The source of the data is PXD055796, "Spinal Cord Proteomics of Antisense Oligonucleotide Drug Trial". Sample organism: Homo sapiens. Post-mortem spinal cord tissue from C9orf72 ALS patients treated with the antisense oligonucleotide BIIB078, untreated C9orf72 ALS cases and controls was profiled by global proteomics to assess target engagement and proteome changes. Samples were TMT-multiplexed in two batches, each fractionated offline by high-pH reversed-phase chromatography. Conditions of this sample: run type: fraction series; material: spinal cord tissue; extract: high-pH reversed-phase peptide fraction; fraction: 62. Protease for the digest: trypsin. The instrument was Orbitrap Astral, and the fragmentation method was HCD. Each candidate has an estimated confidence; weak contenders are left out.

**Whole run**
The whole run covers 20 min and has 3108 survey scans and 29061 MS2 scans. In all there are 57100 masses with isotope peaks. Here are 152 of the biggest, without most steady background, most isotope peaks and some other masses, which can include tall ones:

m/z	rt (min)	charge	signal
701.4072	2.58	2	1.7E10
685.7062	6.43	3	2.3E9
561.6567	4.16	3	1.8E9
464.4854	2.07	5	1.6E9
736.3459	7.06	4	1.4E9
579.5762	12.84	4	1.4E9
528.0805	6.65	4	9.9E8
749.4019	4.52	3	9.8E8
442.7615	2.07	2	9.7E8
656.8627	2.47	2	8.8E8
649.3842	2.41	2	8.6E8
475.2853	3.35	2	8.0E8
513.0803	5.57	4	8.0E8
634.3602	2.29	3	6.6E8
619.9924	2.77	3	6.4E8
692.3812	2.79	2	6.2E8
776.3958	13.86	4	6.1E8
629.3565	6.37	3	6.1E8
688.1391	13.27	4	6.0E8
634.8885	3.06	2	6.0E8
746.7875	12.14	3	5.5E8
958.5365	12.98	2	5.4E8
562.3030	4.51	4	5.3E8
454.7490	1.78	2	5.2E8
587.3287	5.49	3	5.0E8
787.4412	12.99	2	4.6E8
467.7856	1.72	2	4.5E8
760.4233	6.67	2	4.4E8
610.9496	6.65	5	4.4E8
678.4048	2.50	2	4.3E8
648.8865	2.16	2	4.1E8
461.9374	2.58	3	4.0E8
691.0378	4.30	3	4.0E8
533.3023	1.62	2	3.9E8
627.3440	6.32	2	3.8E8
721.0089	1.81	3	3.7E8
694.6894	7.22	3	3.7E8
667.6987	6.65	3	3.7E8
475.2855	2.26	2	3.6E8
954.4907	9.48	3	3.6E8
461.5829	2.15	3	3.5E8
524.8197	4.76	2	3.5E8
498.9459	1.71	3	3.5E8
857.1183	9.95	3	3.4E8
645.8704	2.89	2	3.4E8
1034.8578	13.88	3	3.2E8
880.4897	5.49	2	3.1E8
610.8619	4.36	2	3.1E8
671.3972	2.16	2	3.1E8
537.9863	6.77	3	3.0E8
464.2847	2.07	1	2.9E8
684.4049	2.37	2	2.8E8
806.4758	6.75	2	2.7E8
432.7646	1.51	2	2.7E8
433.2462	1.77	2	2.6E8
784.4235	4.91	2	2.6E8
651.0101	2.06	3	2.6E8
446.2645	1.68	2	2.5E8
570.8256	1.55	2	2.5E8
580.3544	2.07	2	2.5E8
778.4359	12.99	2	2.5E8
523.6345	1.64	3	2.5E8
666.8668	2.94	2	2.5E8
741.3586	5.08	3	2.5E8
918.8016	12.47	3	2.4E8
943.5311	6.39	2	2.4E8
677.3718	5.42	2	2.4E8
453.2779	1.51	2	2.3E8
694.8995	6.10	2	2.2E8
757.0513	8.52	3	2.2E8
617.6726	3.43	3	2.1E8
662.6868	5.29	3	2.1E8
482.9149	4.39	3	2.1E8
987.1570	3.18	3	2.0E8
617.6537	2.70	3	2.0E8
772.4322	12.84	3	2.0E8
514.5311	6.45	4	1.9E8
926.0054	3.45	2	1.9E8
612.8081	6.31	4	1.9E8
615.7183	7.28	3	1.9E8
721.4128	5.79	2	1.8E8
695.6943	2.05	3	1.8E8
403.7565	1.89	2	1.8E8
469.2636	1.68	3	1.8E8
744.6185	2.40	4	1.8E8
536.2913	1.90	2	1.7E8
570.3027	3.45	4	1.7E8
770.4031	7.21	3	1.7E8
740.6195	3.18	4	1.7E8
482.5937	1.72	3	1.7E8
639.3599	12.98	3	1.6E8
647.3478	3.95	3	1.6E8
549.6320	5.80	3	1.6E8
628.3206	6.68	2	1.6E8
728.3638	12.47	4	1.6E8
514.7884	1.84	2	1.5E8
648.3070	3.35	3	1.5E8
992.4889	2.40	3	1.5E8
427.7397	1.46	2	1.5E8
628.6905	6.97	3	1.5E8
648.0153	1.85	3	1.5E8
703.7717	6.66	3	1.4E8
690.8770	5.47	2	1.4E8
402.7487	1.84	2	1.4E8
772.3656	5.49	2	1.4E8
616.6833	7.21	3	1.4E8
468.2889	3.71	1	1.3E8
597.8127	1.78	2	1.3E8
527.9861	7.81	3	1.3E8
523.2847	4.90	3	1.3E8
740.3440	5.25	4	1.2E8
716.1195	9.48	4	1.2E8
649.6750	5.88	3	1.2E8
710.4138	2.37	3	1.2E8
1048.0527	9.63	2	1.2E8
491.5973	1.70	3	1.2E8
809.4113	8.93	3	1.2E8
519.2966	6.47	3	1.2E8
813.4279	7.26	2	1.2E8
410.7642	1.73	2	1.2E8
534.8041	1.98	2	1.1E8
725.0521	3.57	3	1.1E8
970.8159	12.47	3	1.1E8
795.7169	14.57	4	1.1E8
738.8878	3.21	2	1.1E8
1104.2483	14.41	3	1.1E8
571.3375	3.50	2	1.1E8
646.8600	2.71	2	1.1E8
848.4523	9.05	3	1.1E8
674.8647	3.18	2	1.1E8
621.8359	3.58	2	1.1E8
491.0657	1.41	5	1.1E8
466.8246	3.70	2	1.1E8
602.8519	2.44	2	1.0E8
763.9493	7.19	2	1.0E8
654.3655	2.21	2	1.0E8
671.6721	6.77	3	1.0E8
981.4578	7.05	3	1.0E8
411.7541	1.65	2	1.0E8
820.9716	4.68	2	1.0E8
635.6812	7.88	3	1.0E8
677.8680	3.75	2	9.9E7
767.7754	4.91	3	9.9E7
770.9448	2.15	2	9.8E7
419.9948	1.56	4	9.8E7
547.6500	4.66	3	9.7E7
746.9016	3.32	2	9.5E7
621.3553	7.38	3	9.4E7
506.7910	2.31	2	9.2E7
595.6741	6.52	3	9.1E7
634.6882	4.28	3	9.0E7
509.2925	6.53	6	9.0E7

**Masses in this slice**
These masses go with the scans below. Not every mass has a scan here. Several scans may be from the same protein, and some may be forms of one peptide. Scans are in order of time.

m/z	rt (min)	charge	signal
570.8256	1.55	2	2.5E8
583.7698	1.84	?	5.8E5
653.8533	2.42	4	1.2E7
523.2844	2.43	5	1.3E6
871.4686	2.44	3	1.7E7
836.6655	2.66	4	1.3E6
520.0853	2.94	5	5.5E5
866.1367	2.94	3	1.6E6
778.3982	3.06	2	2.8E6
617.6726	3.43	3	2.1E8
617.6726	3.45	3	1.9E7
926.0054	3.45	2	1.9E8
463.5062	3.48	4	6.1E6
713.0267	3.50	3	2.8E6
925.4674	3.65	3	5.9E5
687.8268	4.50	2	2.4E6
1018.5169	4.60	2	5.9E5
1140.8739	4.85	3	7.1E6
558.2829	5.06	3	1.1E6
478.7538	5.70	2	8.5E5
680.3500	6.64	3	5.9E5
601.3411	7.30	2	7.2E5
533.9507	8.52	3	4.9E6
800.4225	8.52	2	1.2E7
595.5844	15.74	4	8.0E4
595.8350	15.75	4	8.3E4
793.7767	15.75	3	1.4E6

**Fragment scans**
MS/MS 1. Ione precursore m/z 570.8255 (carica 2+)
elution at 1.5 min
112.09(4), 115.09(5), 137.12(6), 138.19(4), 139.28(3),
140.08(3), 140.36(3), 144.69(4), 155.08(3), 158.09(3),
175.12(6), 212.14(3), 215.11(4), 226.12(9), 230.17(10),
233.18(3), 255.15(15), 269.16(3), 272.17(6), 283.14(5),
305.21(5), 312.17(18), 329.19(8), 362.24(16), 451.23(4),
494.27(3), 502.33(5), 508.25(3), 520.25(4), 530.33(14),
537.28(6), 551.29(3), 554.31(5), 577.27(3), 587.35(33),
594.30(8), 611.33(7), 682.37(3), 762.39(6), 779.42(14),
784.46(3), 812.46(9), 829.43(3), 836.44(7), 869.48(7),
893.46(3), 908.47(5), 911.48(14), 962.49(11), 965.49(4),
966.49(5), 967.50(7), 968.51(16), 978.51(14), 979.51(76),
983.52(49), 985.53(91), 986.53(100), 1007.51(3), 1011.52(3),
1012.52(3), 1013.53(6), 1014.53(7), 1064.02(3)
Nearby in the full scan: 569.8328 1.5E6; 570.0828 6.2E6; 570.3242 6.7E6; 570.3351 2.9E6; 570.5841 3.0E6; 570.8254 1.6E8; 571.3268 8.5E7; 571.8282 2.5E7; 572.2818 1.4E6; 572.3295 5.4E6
Ion assignments:
112.09,immonium R-NH3
158.09,y1-NH3
175.12,y1
226.12,int(PAG)
255.15,y2-NH3
272.17,y2
283.14,int(GPQ)
305.21,tag ion
312.17,y3-NH3
329.19,y3
362.24,b1
451.23,int(PAGPQ)
502.33,a3
508.25,int(PAGPQG)
530.33,b3
537.28,y5-NH3
554.31,y5
587.35,b4
594.30,y6-NH3
611.33,y6
682.37,y7
762.39,y8-NH3
779.42,y8
784.46,a6
812.46,b6
869.48,b7
Peptide candidates: {"[+304.2071]-GPAGPQGPR": 0.99}
Protein: Collagen alpha-1(I) chain (COL1A1, P02452)

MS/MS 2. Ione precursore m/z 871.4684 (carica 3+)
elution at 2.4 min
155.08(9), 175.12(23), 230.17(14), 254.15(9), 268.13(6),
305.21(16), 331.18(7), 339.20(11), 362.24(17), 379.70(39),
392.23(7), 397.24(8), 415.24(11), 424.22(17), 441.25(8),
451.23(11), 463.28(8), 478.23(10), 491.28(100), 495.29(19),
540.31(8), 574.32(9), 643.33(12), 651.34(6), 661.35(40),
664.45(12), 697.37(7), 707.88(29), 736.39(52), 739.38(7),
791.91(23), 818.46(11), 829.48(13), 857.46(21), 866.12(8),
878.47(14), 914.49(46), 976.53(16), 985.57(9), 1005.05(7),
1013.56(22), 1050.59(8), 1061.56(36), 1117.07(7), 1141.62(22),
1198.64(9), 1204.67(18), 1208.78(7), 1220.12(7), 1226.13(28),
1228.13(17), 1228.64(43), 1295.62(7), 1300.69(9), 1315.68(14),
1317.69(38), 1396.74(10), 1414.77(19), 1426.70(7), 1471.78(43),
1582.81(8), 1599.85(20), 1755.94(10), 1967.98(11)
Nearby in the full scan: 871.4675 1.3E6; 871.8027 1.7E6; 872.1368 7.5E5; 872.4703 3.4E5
Ion assignments:
155.08,int(GP)
175.12,y1
254.15,int(GPV)
268.13,int(P[+15.9949]GP)
305.21,tag ion
362.24,b1
397.24,y4^2
424.22,int(P[+15.9949]GPVG)
463.28,a2
491.28,b2
574.32,y8^2
643.33,b4-H2O
661.35,b4
664.45,y3
707.88,y11^2
736.39,y12^2
791.91,y13-NH3^2
829.48,a6
857.46,b6
878.47,y15^2
914.49,b7
976.53,y17^2
985.57,a8
1005.05,y18^2
1013.56,b8
1050.59,y7
1061.56,y19^2
1117.07,y20-H2O^2
1141.62,b9
1198.64,b10
1204.67,y9
1300.69,y10-NH3
1317.69,y10
1396.74,y11-H2O
1414.77,y11
1471.78,y12
1582.81,y13-NH3
1599.85,y13
1755.94,y15
Peptide candidates: {"[+304.2071]-GEP[+15.9949]GPVGVQGPP[+15.9949]GPAGEEGK[+304.2071]R": 0.90}
Protein: Collagen alpha-1(I) chain (COL1A1, P02452)

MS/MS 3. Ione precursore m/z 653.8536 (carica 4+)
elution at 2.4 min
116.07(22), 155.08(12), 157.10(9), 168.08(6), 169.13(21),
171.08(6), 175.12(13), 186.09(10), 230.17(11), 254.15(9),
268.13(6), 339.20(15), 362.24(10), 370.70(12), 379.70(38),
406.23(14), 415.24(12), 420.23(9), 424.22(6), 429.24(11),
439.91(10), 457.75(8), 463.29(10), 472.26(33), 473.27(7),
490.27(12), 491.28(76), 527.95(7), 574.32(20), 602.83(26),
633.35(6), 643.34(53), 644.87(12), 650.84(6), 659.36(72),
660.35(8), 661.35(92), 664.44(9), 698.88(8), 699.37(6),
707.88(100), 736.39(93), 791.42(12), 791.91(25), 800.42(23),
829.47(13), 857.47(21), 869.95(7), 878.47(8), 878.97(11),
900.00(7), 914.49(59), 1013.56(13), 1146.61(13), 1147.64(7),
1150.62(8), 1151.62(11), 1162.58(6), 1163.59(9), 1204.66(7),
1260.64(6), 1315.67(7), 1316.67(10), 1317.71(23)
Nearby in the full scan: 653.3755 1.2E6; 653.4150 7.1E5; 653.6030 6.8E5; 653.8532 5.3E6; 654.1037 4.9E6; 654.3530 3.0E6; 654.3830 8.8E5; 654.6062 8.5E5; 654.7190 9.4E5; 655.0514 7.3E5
Same neutral mass as scan 2, in a different charge state and at about the same time. Recurring here: scan 2's y1, y3, y8^2, y9, y10, y11^2, y12^2 and y15^2.
Ion assignments:
155.08,int(GP)
157.10,int(VG)
171.08,int(P[+15.9949]G)
175.12,y1
186.09,int(QG)
254.15,int(GPV)
268.13,int(P[+15.9949]GP)
362.24,b1
424.22,int(P[+15.9949]GPVG)
439.91,y10^3
463.29,a2
472.26,y11^3
473.27,b2-H2O
490.27,y6^2
491.28,b2
574.32,y8^2
602.83,y9^2
633.35,a4
643.34,b4-H2O
650.84,y10-NH3^2
659.36,y10^2
661.35,b4
664.44,y3
698.88,y11-H2O^2
699.37,y11-NH3^2
707.88,y11^2
736.39,y12^2
791.42,y13-H2O^2
791.91,y13-NH3^2
800.42,y13^2
829.47,a6
857.47,b6
869.95,y15-NH3^2
878.47,y15^2
878.97,y15^2 iso1
914.49,b7
1013.56,b8
1147.64,y8
1204.66,y9
1317.71,y10
Peptide candidates: {"[+304.2071]-GEP[+15.9949]GPVGVQGPP[+15.9949]GPAGEEGK[+304.2071]R": 0.75}
Protein: Collagen alpha-1(I) chain (COL1A1, P02452), if the peptide is right

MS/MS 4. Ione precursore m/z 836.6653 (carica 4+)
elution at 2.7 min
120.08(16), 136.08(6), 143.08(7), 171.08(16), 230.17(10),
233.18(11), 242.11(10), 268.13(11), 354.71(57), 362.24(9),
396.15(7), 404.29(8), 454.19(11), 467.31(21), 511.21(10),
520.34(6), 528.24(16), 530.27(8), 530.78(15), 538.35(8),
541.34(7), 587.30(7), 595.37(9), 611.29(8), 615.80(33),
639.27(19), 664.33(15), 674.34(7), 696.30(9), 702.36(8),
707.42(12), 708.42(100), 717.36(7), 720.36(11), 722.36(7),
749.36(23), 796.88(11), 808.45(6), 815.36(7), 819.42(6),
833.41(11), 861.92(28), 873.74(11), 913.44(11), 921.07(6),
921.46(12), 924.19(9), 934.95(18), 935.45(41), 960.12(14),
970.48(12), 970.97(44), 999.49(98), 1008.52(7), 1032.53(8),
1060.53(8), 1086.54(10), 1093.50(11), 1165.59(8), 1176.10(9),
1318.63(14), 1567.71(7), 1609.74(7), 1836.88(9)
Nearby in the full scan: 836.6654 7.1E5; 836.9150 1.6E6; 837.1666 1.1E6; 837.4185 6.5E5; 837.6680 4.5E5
Ion assignments: -
Peptide candidates: none found

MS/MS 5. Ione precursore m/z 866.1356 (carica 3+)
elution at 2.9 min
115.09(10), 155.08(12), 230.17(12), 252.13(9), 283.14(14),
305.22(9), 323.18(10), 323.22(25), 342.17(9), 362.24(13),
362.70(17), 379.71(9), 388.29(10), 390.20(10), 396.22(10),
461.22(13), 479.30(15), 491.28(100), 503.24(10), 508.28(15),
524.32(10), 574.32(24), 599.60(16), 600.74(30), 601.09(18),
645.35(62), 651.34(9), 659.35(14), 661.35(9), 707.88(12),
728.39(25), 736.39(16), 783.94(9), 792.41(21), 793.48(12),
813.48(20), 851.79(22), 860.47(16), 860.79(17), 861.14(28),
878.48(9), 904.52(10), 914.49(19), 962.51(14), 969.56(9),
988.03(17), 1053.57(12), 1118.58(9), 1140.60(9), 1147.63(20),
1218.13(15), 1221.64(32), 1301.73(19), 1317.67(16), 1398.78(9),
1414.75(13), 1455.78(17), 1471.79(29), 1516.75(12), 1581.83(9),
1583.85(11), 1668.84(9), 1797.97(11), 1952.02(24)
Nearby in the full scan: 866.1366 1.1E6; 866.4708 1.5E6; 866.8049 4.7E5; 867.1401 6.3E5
Ion assignments:
252.13,int(PGP)
283.14,int(QGP)
305.22,tag ion
342.17,int(GVQG)
362.24,b1
491.28,b2
574.32,y8^2
645.35,b4
659.35,y10^2
707.88,y11^2
736.39,y12^2
793.48,y4
860.47,parent-NH3^3
904.52,y5-H2O
962.51,y6-NH3
1053.57,y19^2
1147.63,y8
1414.75,y11
1471.79,y12
1581.83,y13-H2O
1952.02,y17
Peptide candidates: {"[+304.2071]-GEPGPVGVQGPP[+15.9949]GPAGEEGK[+304.2071]R": 0.35}
Protein: Collagen alpha-1(I) chain (COL1A1, P02452), if the peptide is right

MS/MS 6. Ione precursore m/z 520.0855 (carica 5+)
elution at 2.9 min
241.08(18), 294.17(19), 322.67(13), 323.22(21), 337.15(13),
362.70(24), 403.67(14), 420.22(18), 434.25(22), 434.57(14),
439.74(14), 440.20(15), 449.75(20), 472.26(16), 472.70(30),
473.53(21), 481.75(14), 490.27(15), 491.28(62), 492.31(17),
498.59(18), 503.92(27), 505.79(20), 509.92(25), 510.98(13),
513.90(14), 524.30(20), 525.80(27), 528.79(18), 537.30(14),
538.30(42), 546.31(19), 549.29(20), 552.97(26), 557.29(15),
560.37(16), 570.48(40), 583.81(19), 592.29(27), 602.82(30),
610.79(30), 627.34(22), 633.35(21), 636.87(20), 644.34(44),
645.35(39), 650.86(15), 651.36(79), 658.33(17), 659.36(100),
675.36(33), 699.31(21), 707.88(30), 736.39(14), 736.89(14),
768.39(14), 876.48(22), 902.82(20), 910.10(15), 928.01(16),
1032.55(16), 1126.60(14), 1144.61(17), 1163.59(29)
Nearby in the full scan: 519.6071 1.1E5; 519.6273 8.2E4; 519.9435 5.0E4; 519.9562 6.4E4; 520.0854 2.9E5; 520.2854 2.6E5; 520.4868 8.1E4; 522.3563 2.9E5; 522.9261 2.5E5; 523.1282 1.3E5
Ion assignments:
472.26,y11^3
490.27,y6^2
491.28,b2
525.80,y7^2
602.82,y9^2
627.34,b4-H2O
645.35,b4
651.36,y17^3
659.36,y10^2
707.88,y11^2
736.39,y12^2
736.89,y12^2 iso1
928.01,y16^2
Peptide candidates: {"[+304.2071]-GEPGPVGVQGPP[+15.9949]GPAGEEGK[+304.2071]R": 0.35}
Protein: Collagen alpha-1(I) chain (COL1A1, P02452), if the peptide is right

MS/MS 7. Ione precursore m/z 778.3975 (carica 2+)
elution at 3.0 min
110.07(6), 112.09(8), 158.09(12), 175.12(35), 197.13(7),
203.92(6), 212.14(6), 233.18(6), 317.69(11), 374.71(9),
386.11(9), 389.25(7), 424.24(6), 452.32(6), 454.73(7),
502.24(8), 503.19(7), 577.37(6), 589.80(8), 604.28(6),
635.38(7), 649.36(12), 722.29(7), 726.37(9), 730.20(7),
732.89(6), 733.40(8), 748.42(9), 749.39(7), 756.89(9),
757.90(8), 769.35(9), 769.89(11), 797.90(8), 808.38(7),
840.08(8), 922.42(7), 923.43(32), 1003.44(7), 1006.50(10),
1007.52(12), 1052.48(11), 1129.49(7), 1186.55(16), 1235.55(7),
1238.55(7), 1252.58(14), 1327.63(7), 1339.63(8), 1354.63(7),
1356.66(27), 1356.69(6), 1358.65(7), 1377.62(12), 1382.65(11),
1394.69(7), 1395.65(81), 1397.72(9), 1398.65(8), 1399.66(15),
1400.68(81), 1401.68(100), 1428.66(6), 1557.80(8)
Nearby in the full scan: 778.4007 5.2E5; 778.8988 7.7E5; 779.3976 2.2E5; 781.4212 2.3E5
Ion assignments:
112.09,immonium R-NH3
158.09,y1-NH3
175.12,y1
389.25,y3
748.42,b4
769.89,parent-NH3^2
808.38,y6
922.42,y7
1007.52,b6
Peptide candidates: {"[+304.2071]-TVENC[+57.0215]VC[+57.0215]TLR": 0.90}
Protein: Plakophilin-4 (PKP4, Q99569)

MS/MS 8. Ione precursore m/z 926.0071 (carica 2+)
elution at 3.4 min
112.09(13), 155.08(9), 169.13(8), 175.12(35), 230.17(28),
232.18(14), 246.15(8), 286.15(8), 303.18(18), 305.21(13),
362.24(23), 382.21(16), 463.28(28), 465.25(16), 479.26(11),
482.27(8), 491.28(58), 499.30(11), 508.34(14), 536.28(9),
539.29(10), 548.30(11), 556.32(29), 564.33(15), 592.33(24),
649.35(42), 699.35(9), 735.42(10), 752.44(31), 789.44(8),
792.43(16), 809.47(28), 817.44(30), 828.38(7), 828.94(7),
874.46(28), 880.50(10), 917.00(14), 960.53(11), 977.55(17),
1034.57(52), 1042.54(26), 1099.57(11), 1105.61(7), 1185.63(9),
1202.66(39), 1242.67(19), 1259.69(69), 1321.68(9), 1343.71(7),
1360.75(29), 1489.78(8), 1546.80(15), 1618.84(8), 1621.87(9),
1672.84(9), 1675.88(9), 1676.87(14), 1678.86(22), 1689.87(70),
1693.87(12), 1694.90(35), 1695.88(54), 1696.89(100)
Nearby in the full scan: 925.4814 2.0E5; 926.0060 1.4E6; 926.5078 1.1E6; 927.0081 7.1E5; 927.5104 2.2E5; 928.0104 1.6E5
Ion assignments:
112.09,immonium R-NH3
155.08,int(GP)
175.12,y1
246.15,y2
286.15,y3-NH3
303.18,y3
305.21,tag ion
362.24,b1
463.28,a2
479.26,int(PAGPVG)
482.27,y5-NH3
491.28,b2
499.30,y5
539.29,y6-NH3
556.32,y6
564.33,a3
592.33,b3
649.35,b4
735.42,y8-NH3
752.44,y8
789.44,a6
792.43,y9-NH3
809.47,y9
817.44,b6
874.46,b7
880.50,y10
917.00,parent-H2O^2
960.53,y11-NH3
977.55,y11
1034.57,y12
1042.54,b9
1099.57,b10
1105.61,y13
1185.63,y14-NH3
1202.66,y14
1242.67,y15-NH3
1259.69,y15
1343.71,y16-NH3
1360.75,y16
1489.78,y17
Peptide candidates: {"[+304.2071]-GETGPAGPAGPVGPVGAR": 0.99}
Protein: Collagen alpha-1(I) chain (COL1A1, P02452)

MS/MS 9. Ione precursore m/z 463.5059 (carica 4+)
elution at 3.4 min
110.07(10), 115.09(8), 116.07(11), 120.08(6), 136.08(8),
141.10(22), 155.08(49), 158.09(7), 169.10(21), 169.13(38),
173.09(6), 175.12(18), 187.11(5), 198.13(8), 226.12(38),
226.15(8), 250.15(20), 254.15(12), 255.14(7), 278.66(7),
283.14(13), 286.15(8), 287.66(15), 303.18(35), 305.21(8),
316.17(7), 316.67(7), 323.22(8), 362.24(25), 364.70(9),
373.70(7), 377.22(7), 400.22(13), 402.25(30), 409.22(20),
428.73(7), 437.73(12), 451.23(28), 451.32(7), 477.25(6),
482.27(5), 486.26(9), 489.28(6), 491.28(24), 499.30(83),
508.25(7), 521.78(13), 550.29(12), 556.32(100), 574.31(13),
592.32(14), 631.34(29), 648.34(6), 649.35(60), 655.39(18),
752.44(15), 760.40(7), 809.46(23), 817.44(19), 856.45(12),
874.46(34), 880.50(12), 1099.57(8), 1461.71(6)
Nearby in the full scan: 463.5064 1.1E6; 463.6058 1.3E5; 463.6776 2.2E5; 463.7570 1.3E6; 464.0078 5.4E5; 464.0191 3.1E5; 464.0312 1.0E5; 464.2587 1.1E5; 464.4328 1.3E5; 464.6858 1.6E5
The same neutral mass as scan 8, at another charge and at about the same time. Shared peaks include scan 8's b10, y1, y3, y5, y6, y8, y9 and y10.
Ion assignments:
141.10,int(PA-CO)
155.08,int(GP)
158.09,y1-NH3
169.10,int(PA)
175.12,y1
226.12,int(GPA)
250.15,y5^2
254.15,int(GPV)
278.66,y6^2
283.14,int(GPAG)
286.15,y3-NH3
303.18,y3
305.21,tag ion
362.24,b1
402.25,y4
451.23,int(PAGPAG)
482.27,y5-NH3
489.28,y11^2
491.28,b2
499.30,y5
556.32,y6
574.31,b3-H2O
592.32,b3
631.34,b4-H2O
649.35,b4
655.39,y7
752.44,y8
809.46,y9
817.44,b6
856.45,b7-H2O
874.46,b7
880.50,y10
1099.57,b10
Peptide candidates: {"[+304.2071]-GETGPAGPAGPVGPVGAR": 0.99}
Protein: Collagen alpha-1(I) chain (COL1A1, P02452)

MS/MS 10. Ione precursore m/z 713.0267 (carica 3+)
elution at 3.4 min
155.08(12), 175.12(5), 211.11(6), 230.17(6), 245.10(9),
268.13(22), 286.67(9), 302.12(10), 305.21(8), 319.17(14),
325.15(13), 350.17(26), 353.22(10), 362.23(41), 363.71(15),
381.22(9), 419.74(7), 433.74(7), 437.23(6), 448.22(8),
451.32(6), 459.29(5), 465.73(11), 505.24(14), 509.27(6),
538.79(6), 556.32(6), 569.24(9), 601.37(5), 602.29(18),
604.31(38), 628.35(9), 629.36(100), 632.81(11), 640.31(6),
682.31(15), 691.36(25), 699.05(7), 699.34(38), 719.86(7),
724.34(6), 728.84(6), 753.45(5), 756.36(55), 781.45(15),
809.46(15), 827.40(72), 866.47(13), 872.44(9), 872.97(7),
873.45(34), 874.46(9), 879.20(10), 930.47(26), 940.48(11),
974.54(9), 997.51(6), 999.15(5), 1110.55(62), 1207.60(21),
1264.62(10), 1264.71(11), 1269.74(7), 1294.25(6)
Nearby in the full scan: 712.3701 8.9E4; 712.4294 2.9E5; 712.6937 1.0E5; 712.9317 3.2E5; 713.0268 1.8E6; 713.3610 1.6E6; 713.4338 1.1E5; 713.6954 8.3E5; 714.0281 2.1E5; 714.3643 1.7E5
Ion assignments:
155.08,int(GP)
175.12,y1
211.11,int(PP[+15.9949])
268.13,int(PP[+15.9949]G)
302.12,int(GPM[+15.9949])
305.21,tag ion
319.17,y3
325.15,int(GPP[+15.9949]G)
350.17,y7^2
362.23,b1
448.22,y4
459.29,b2
505.24,y5
509.27,int(PP[+15.9949]GLAG)
569.24,int(PP[+15.9949]GPM[+15.9949]G)
601.37,a4
602.29,y6
604.31,y13^2
629.36,b4
632.81,y14^2
682.31,y7-NH3
699.34,y7
756.36,y8
827.40,y9
866.47,b7-CH4SO
873.45,b6
930.47,b7
940.48,y10
997.51,y11
1110.55,y12
1207.60,y13
1264.62,y14
Peptide candidates: {"[+304.2071]-GPP[+15.9949]GPM[+15.9949]GPP[+15.9949]GLAGPPGESGR": 0.70}
Protein: Collagen alpha-1(I) chain (COL1A1, P02452), if the peptide is right

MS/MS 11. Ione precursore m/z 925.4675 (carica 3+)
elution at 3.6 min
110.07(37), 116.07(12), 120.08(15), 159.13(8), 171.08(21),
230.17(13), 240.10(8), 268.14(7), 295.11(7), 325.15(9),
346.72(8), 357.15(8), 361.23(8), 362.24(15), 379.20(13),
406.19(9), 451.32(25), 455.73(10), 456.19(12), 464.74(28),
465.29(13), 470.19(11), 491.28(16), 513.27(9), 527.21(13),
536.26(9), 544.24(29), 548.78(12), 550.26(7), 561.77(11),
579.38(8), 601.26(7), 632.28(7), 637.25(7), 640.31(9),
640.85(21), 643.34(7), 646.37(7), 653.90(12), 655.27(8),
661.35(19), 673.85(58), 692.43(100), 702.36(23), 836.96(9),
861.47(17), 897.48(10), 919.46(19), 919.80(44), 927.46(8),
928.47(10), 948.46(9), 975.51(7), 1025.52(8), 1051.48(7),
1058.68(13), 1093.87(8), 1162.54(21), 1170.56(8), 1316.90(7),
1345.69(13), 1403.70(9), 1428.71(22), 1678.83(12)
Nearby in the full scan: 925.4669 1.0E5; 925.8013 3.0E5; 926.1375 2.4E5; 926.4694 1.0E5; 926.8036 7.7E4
Ion assignments:
120.08,immonium F
171.08,int(P[+15.9949]G)
346.72,y4^2
362.24,b1
451.32,y1
470.19,int(P[+15.9949]P[+15.9949]GAD)
491.28,b2
527.21,int(P[+15.9949]P[+15.9949]GADG)
579.38,y3
643.34,b4-H2O
661.35,b4
673.85,y11^2
692.43,y4
702.36,y12^2
919.46,parent-H2O^3
919.80,parent-NH3^3
928.47,b7
975.51,y7-NH3
1025.52,b8
1403.70,y12
1428.71,b13
1678.83,y15
Peptide candidates: {"[+304.2071]-GEP[+15.9949]GPP[+15.9949]GPAGFAGP[+15.9949]P[+15.9949]GADGQP[+15.9949]GAK[+304.2071]": 0.35}
Protein: Collagen alpha-1(I) chain (COL1A1, P02452), if the peptide is right

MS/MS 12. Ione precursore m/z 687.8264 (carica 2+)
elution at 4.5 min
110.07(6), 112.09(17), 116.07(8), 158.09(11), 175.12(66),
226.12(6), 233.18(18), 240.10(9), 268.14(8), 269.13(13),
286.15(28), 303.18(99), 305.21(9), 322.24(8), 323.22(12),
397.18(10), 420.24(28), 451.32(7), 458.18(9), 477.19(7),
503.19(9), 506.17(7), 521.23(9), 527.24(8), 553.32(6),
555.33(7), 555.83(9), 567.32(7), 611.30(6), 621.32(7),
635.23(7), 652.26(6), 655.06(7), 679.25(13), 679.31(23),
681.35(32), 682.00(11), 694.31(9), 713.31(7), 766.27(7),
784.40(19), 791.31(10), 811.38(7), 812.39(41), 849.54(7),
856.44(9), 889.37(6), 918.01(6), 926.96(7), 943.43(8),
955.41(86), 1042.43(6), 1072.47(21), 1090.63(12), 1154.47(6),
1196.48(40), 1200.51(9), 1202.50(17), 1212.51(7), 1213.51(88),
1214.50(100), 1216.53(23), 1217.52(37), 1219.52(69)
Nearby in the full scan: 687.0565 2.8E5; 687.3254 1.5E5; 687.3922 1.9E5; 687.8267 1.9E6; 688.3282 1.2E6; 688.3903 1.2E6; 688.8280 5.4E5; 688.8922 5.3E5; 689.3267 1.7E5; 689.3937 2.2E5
Ion assignments:
112.09,immonium R-NH3
158.09,y1-NH3
175.12,y1
286.15,y2-NH3
303.18,y2
305.21,tag ion
420.24,b1
506.17,int(NMME)
567.32,b2
679.31,parent-NH3^2
681.35,b3
694.31,y5
784.40,a4
791.31,y6-NH3
812.39,b4
943.43,b5
955.41,y7
1072.47,b6
1200.51,b7
Peptide candidates: {"[+304.2071]-DFNMMEQR": 0.99}
Protein: Gamma-adducin (ADD3, Q9UEY8)

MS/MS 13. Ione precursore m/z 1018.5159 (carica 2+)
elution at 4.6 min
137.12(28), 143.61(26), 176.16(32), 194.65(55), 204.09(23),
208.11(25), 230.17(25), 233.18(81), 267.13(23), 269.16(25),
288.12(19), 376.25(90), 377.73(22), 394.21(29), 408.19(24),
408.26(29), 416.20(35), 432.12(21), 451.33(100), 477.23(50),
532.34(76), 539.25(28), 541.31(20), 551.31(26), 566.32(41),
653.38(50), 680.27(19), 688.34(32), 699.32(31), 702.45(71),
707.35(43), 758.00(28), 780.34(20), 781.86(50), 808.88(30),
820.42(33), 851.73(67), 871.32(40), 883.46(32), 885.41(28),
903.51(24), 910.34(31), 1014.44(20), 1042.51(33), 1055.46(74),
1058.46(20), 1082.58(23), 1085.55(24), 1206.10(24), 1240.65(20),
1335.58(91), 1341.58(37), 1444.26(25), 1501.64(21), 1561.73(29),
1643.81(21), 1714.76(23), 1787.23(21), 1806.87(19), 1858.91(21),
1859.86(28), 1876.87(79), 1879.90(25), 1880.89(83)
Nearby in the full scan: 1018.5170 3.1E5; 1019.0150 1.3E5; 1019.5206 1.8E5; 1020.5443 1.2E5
Ion assignments:
376.25,b1
451.33,y1
532.34,b3
653.38,y3
702.45,b5
1561.73,y11
Peptide candidates: {"[+304.2071]-AVGGIC[+57.0215]QDYDSDK[+304.2071]": 0.99}
Protein: Copine-6 (CPNE6, O95741)

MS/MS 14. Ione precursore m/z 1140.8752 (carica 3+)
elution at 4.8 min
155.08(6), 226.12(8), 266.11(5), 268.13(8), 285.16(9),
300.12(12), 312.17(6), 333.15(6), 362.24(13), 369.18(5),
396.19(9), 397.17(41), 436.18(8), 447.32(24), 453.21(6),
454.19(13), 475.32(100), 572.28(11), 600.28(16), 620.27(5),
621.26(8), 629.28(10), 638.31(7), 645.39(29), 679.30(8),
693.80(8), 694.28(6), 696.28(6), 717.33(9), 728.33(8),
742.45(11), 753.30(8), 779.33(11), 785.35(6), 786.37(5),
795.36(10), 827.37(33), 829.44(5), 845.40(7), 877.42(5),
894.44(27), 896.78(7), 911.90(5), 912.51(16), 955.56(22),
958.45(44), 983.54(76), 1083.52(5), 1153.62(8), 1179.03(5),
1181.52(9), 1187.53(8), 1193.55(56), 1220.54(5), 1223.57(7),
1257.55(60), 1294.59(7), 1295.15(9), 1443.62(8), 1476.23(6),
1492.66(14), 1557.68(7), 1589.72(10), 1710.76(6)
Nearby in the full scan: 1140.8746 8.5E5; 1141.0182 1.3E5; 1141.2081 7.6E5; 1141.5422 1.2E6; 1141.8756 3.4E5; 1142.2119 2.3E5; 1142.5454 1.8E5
Ion assignments:
155.08,int(GP)
226.12,int(PQ)
268.13,int(P[+15.9949]GP)
300.12,int(P[+15.9949]GE)
312.17,y3-NH3
362.24,b1
396.19,int(P[+15.9949]GPQ)
397.17,int(PP[+15.9949]GE)
447.32,a2
453.21,int(P[+15.9949]GPQG)
475.32,b2
600.28,int(P[+15.9949]GPQGF)
620.27,y13-H2O^2
629.28,y13^2
645.39,b4
693.80,y14^2
717.33,y7
742.45,b5
795.36,y17-CH4SO^2
827.37,y17^2
845.40,y9
894.44,y10-CH4SO
912.51,b7
955.56,a8
958.45,y10
983.54,b8
1153.62,b10
1193.55,y13-CH4SO
1257.55,y13
1443.62,y15
1492.66,y16-CH4SO
1589.72,y17-CH4SO
1710.76,y18
Peptide candidates: {"[+304.2071]-GLP[+15.9949]GPP[+15.9949]GAP[+15.9949]GPQGFQGPP[+15.9949]GEP[+15.9949]GEP[+15.9949]GASGPM[+15.9949]GPR": 0.35}
Protein: Collagen alpha-1(I) chain (COL1A1, P02452), if the peptide is right

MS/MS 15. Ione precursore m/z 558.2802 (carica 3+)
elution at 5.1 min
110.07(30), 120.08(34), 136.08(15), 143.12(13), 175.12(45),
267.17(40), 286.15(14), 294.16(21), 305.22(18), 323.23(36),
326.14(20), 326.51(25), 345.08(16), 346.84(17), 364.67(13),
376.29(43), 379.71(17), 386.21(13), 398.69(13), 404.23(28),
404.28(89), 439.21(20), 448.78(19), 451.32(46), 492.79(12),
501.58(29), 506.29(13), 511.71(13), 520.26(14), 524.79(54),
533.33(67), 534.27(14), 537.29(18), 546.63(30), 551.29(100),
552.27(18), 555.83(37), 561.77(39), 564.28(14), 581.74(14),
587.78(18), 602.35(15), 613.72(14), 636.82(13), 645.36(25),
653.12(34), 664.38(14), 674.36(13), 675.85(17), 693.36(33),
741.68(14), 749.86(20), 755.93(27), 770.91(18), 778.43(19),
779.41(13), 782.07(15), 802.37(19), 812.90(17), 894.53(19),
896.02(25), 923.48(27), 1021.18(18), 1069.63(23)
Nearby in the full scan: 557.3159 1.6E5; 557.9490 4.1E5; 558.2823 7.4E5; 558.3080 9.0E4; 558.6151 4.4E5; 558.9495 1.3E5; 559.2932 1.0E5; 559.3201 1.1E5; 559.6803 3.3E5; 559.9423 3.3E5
Ion assignments:
120.08,immonium F
175.12,y1
286.15,y2-NH3
305.22,tag ion
376.29,a1
386.21,y3-H2O
404.23,y3
404.28,b1
533.33,b2
534.27,y4-NH3
551.29,y4
552.27,parent-H2O^3
664.38,y5
693.36,b3
778.43,y6
Peptide candidates: {"[+304.2071]-VEC[+57.0215]SDNLFTQR": 0.99}
Protein: Mannan-binding lectin serine protease 1 (MASP1, P48740)

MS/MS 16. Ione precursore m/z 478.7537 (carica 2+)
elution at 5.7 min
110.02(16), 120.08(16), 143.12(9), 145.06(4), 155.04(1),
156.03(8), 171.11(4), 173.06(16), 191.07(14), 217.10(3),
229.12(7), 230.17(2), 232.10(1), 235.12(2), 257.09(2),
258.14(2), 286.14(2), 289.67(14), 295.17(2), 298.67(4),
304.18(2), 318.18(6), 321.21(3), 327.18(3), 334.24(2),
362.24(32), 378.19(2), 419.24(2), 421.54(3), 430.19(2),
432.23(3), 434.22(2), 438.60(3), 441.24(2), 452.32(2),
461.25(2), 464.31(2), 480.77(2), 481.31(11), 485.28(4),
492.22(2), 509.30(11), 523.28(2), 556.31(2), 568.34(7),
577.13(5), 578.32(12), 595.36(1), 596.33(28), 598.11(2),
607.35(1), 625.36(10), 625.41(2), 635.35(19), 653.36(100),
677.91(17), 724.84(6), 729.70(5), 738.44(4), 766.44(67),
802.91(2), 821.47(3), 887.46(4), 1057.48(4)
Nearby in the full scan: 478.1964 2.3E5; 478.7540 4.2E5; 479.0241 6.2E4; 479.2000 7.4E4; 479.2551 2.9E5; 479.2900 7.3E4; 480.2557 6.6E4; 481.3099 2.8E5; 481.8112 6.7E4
Ion assignments:
120.08,immonium F
143.12,int(GL-CO)
145.06,int(SG)
171.11,int(GL)
173.06,y2-H2O
191.07,y2
229.12,int(LD)
258.14,int(SGL)
286.14,y3-H2O
334.24,a1
362.24,b1
430.19,y5-H2O
481.31,a2
509.30,b2
568.34,a3
578.32,b3-H2O
596.33,b3
625.36,a4
635.35,b4-H2O
653.36,b4
738.44,a5
766.44,b5
Peptide candidates: {"[+304.2071]-GFSGLDG": 0.95}
Protein: Collagen alpha-1(I) chain (COL1A1, P02452) (or a close relative)

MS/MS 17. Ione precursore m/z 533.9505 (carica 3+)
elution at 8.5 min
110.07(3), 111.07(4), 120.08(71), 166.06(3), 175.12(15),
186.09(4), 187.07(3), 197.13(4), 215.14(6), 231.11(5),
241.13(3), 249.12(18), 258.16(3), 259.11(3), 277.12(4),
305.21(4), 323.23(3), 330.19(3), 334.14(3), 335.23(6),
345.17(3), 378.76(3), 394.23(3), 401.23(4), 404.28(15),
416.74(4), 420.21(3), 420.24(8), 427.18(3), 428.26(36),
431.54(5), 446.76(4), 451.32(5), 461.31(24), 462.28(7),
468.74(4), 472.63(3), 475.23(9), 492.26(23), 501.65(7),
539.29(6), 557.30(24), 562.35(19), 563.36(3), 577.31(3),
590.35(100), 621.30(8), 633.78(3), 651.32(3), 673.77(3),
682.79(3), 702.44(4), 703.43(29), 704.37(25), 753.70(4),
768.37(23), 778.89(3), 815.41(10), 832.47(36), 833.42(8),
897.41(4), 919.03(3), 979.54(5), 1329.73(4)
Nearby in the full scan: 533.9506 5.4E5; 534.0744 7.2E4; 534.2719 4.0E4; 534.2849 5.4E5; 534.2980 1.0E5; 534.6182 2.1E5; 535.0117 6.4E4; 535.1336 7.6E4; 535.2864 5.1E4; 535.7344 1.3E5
Ion assignments:
120.08,immonium F
175.12,y1
187.07,int(GE)
249.12,int(EF-CO)
258.16,y2-CH4SO
259.11,int(EF-H2O)
277.12,int(EF)
305.21,tag ion
334.14,int(FEG)
404.28,b1
428.26,y4-CH4SO
461.31,b2
475.23,y4-NH3
492.26,y4
557.30,y5-CH4SO
562.35,a3
590.35,b3
621.30,y5
703.43,b4
704.37,y6-CH4SO
768.37,y6
832.47,b5
833.42,y7-CH4SO
897.41,y7
979.54,b6
Peptide candidates: {"[+304.2071]-VGEIEFEGLM[+15.9949]R": 0.99}
Protein: Gamma-adducin (ADD3, Q9UEY8)

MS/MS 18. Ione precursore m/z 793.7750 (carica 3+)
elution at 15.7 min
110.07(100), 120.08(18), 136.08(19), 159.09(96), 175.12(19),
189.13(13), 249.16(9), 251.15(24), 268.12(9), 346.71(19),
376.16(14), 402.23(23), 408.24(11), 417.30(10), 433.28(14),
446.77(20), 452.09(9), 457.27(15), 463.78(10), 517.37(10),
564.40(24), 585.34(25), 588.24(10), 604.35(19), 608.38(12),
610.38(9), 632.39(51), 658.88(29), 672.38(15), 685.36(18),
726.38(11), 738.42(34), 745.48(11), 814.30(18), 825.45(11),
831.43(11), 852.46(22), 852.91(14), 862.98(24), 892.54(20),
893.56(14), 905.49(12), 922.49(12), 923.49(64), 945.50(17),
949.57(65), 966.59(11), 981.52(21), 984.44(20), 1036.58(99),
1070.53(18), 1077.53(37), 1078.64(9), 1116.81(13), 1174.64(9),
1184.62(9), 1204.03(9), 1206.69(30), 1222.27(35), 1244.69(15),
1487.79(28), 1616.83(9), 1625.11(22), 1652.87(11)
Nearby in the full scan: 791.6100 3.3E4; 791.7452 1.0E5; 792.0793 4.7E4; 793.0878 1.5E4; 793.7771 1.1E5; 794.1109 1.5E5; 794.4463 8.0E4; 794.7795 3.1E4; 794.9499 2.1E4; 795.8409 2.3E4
Ion assignments:
110.07,immonium H
120.08,immonium F
136.08,immonium Y
159.09,immonium W
175.12,y1
251.15,int(HL)
457.27,y4-NH3
517.37,b2
632.39,b3
672.38,b9^2
738.42,y6
745.48,b4
852.46,y7
862.98,b13-H2O^2
892.54,b5
905.49,y8-H2O
923.49,y8
949.57,b6
981.52,y17^2
1036.58,y9
1206.69,b8
1244.69,y11
1487.79,y13
1616.83,y14-H2O
Peptide candidates: {"[+304.2071]-LVDLFGWAHLANTYISVR": 0.99}
Protein: Gamma-adducin (ADD3, Q9UEY8)

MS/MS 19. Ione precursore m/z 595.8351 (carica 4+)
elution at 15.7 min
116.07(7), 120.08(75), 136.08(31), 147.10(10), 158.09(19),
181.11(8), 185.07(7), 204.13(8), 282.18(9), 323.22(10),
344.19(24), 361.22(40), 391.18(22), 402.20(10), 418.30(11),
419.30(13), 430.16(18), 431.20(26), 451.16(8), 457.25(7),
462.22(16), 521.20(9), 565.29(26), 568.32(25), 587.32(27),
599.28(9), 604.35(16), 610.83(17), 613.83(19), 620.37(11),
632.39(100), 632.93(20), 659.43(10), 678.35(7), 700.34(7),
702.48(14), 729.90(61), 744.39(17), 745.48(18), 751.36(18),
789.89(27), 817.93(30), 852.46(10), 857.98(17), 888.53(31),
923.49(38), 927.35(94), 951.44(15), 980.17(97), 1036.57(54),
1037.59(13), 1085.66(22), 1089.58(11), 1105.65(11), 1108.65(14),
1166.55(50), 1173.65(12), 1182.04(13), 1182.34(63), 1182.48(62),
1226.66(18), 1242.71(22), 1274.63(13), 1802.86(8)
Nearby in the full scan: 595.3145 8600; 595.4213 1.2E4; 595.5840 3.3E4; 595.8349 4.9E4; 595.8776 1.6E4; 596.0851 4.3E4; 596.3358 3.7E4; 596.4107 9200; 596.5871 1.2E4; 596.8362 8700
Ion assignments:
120.08,immonium F
136.08,immonium Y
158.09,y1-NH3
181.11,y3^2
344.19,y3-NH3
361.22,y3
391.18,int(FGW)
418.30,b1
462.22,int(FGWA)
587.32,y10^2
613.83,y11-H2O^2
632.39,b3
744.39,y13^2
745.48,b4
817.93,y14^2
852.46,y7
923.49,y8
1036.57,y9
1173.65,y10
1226.66,y11-H2O
Peptide candidates: {"[+304.2071]-LVDLFGWAHLANTYISVR picked at isotope +1": 0.99}
Protein: Gamma-adducin (ADD3, Q9UEY8)

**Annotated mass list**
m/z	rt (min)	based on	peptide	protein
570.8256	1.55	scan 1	[+304.2071]-GPAGPQGPR	COL1A1
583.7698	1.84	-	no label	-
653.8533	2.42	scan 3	[+304.2071]-GEP[+15.9949]GPVGVQGPP[+15.9949]GPAGEEGK[+304.2071]R (uncertain)	COL1A1, if the peptide is right
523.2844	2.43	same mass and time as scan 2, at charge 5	[+304.2071]-GEP[+15.9949]GPVGVQGPP[+15.9949]GPAGEEGK[+304.2071]R	COL1A1
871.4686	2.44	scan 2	[+304.2071]-GEP[+15.9949]GPVGVQGPP[+15.9949]GPAGEEGK[+304.2071]R	COL1A1
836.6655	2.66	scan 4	no label	-
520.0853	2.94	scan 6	[+304.2071]-GEPGPVGVQGPP[+15.9949]GPAGEEGK[+304.2071]R (only a guess)	COL1A1, if the peptide is right
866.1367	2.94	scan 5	[+304.2071]-GEPGPVGVQGPP[+15.9949]GPAGEEGK[+304.2071]R (only a guess)	COL1A1, if the peptide is right
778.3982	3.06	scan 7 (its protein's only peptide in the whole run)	[+304.2071]-TVENC[+57.0215]VC[+57.0215]TLR	PKP4 (rests on one peptide)
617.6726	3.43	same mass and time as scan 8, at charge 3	[+304.2071]-GETGPAGPAGPVGPVGAR	COL1A1
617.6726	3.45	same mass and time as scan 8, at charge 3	[+304.2071]-GETGPAGPAGPVGPVGAR	COL1A1
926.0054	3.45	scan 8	[+304.2071]-GETGPAGPAGPVGPVGAR	COL1A1
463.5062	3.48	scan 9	[+304.2071]-GETGPAGPAGPVGPVGAR	COL1A1
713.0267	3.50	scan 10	[+304.2071]-GPP[+15.9949]GPM[+15.9949]GPP[+15.9949]GLAGPPGESGR (uncertain)	COL1A1, if the peptide is right
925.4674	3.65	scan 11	[+304.2071]-GEP[+15.9949]GPP[+15.9949]GPAGFAGP[+15.9949]P[+15.9949]GADGQP[+15.9949]GAK[+304.2071] (only a guess)	COL1A1, if the peptide is right
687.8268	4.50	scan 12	[+304.2071]-DFNMMEQR	ADD3
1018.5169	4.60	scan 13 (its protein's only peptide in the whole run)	[+304.2071]-AVGGIC[+57.0215]QDYDSDK[+304.2071]	CPNE6 (rests on one peptide)
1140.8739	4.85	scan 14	[+304.2071]-GLP[+15.9949]GPP[+15.9949]GAP[+15.9949]GPQGFQGPP[+15.9949]GEP[+15.9949]GEP[+15.9949]GASGPM[+15.9949]GPR (only a guess)	COL1A1, if the peptide is right
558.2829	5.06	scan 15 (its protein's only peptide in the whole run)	[+304.2071]-VEC[+57.0215]SDNLFTQR	MASP1 (rests on one peptide)
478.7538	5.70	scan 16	[+304.2071]-GFSGLDG	COL1A1 (or a close relative)
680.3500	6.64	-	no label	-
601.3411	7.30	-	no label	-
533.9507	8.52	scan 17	[+304.2071]-VGEIEFEGLM[+15.9949]R	ADD3
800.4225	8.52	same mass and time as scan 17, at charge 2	[+304.2071]-VGEIEFEGLM[+15.9949]R	ADD3
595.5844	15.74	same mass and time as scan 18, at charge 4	[+304.2071]-LVDLFGWAHLANTYISVR	ADD3
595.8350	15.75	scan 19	[+304.2071]-LVDLFGWAHLANTYISVR picked at isotope +1	ADD3
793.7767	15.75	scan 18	[+304.2071]-LVDLFGWAHLANTYISVR	ADD3

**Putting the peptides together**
- Scans 1, 2, 8, 9 and 16: 4 peptides of Collagen alpha-1(I) chain (COL1A1, P02452). These scans cover residues 269-275, 449-469 and 1067-1093 of its 1464 residues. 1 of the peptides could also come from a close relative. Scans 3, 5, 6, 10, 11 and 14 may belong here too.
- Scans 12, 17, 18 and 19: 3 peptides of Gamma-adducin (ADD3, Q9UEY8). These scans cover residues 48-55, 147-164 and 366-376 of its 706 residues.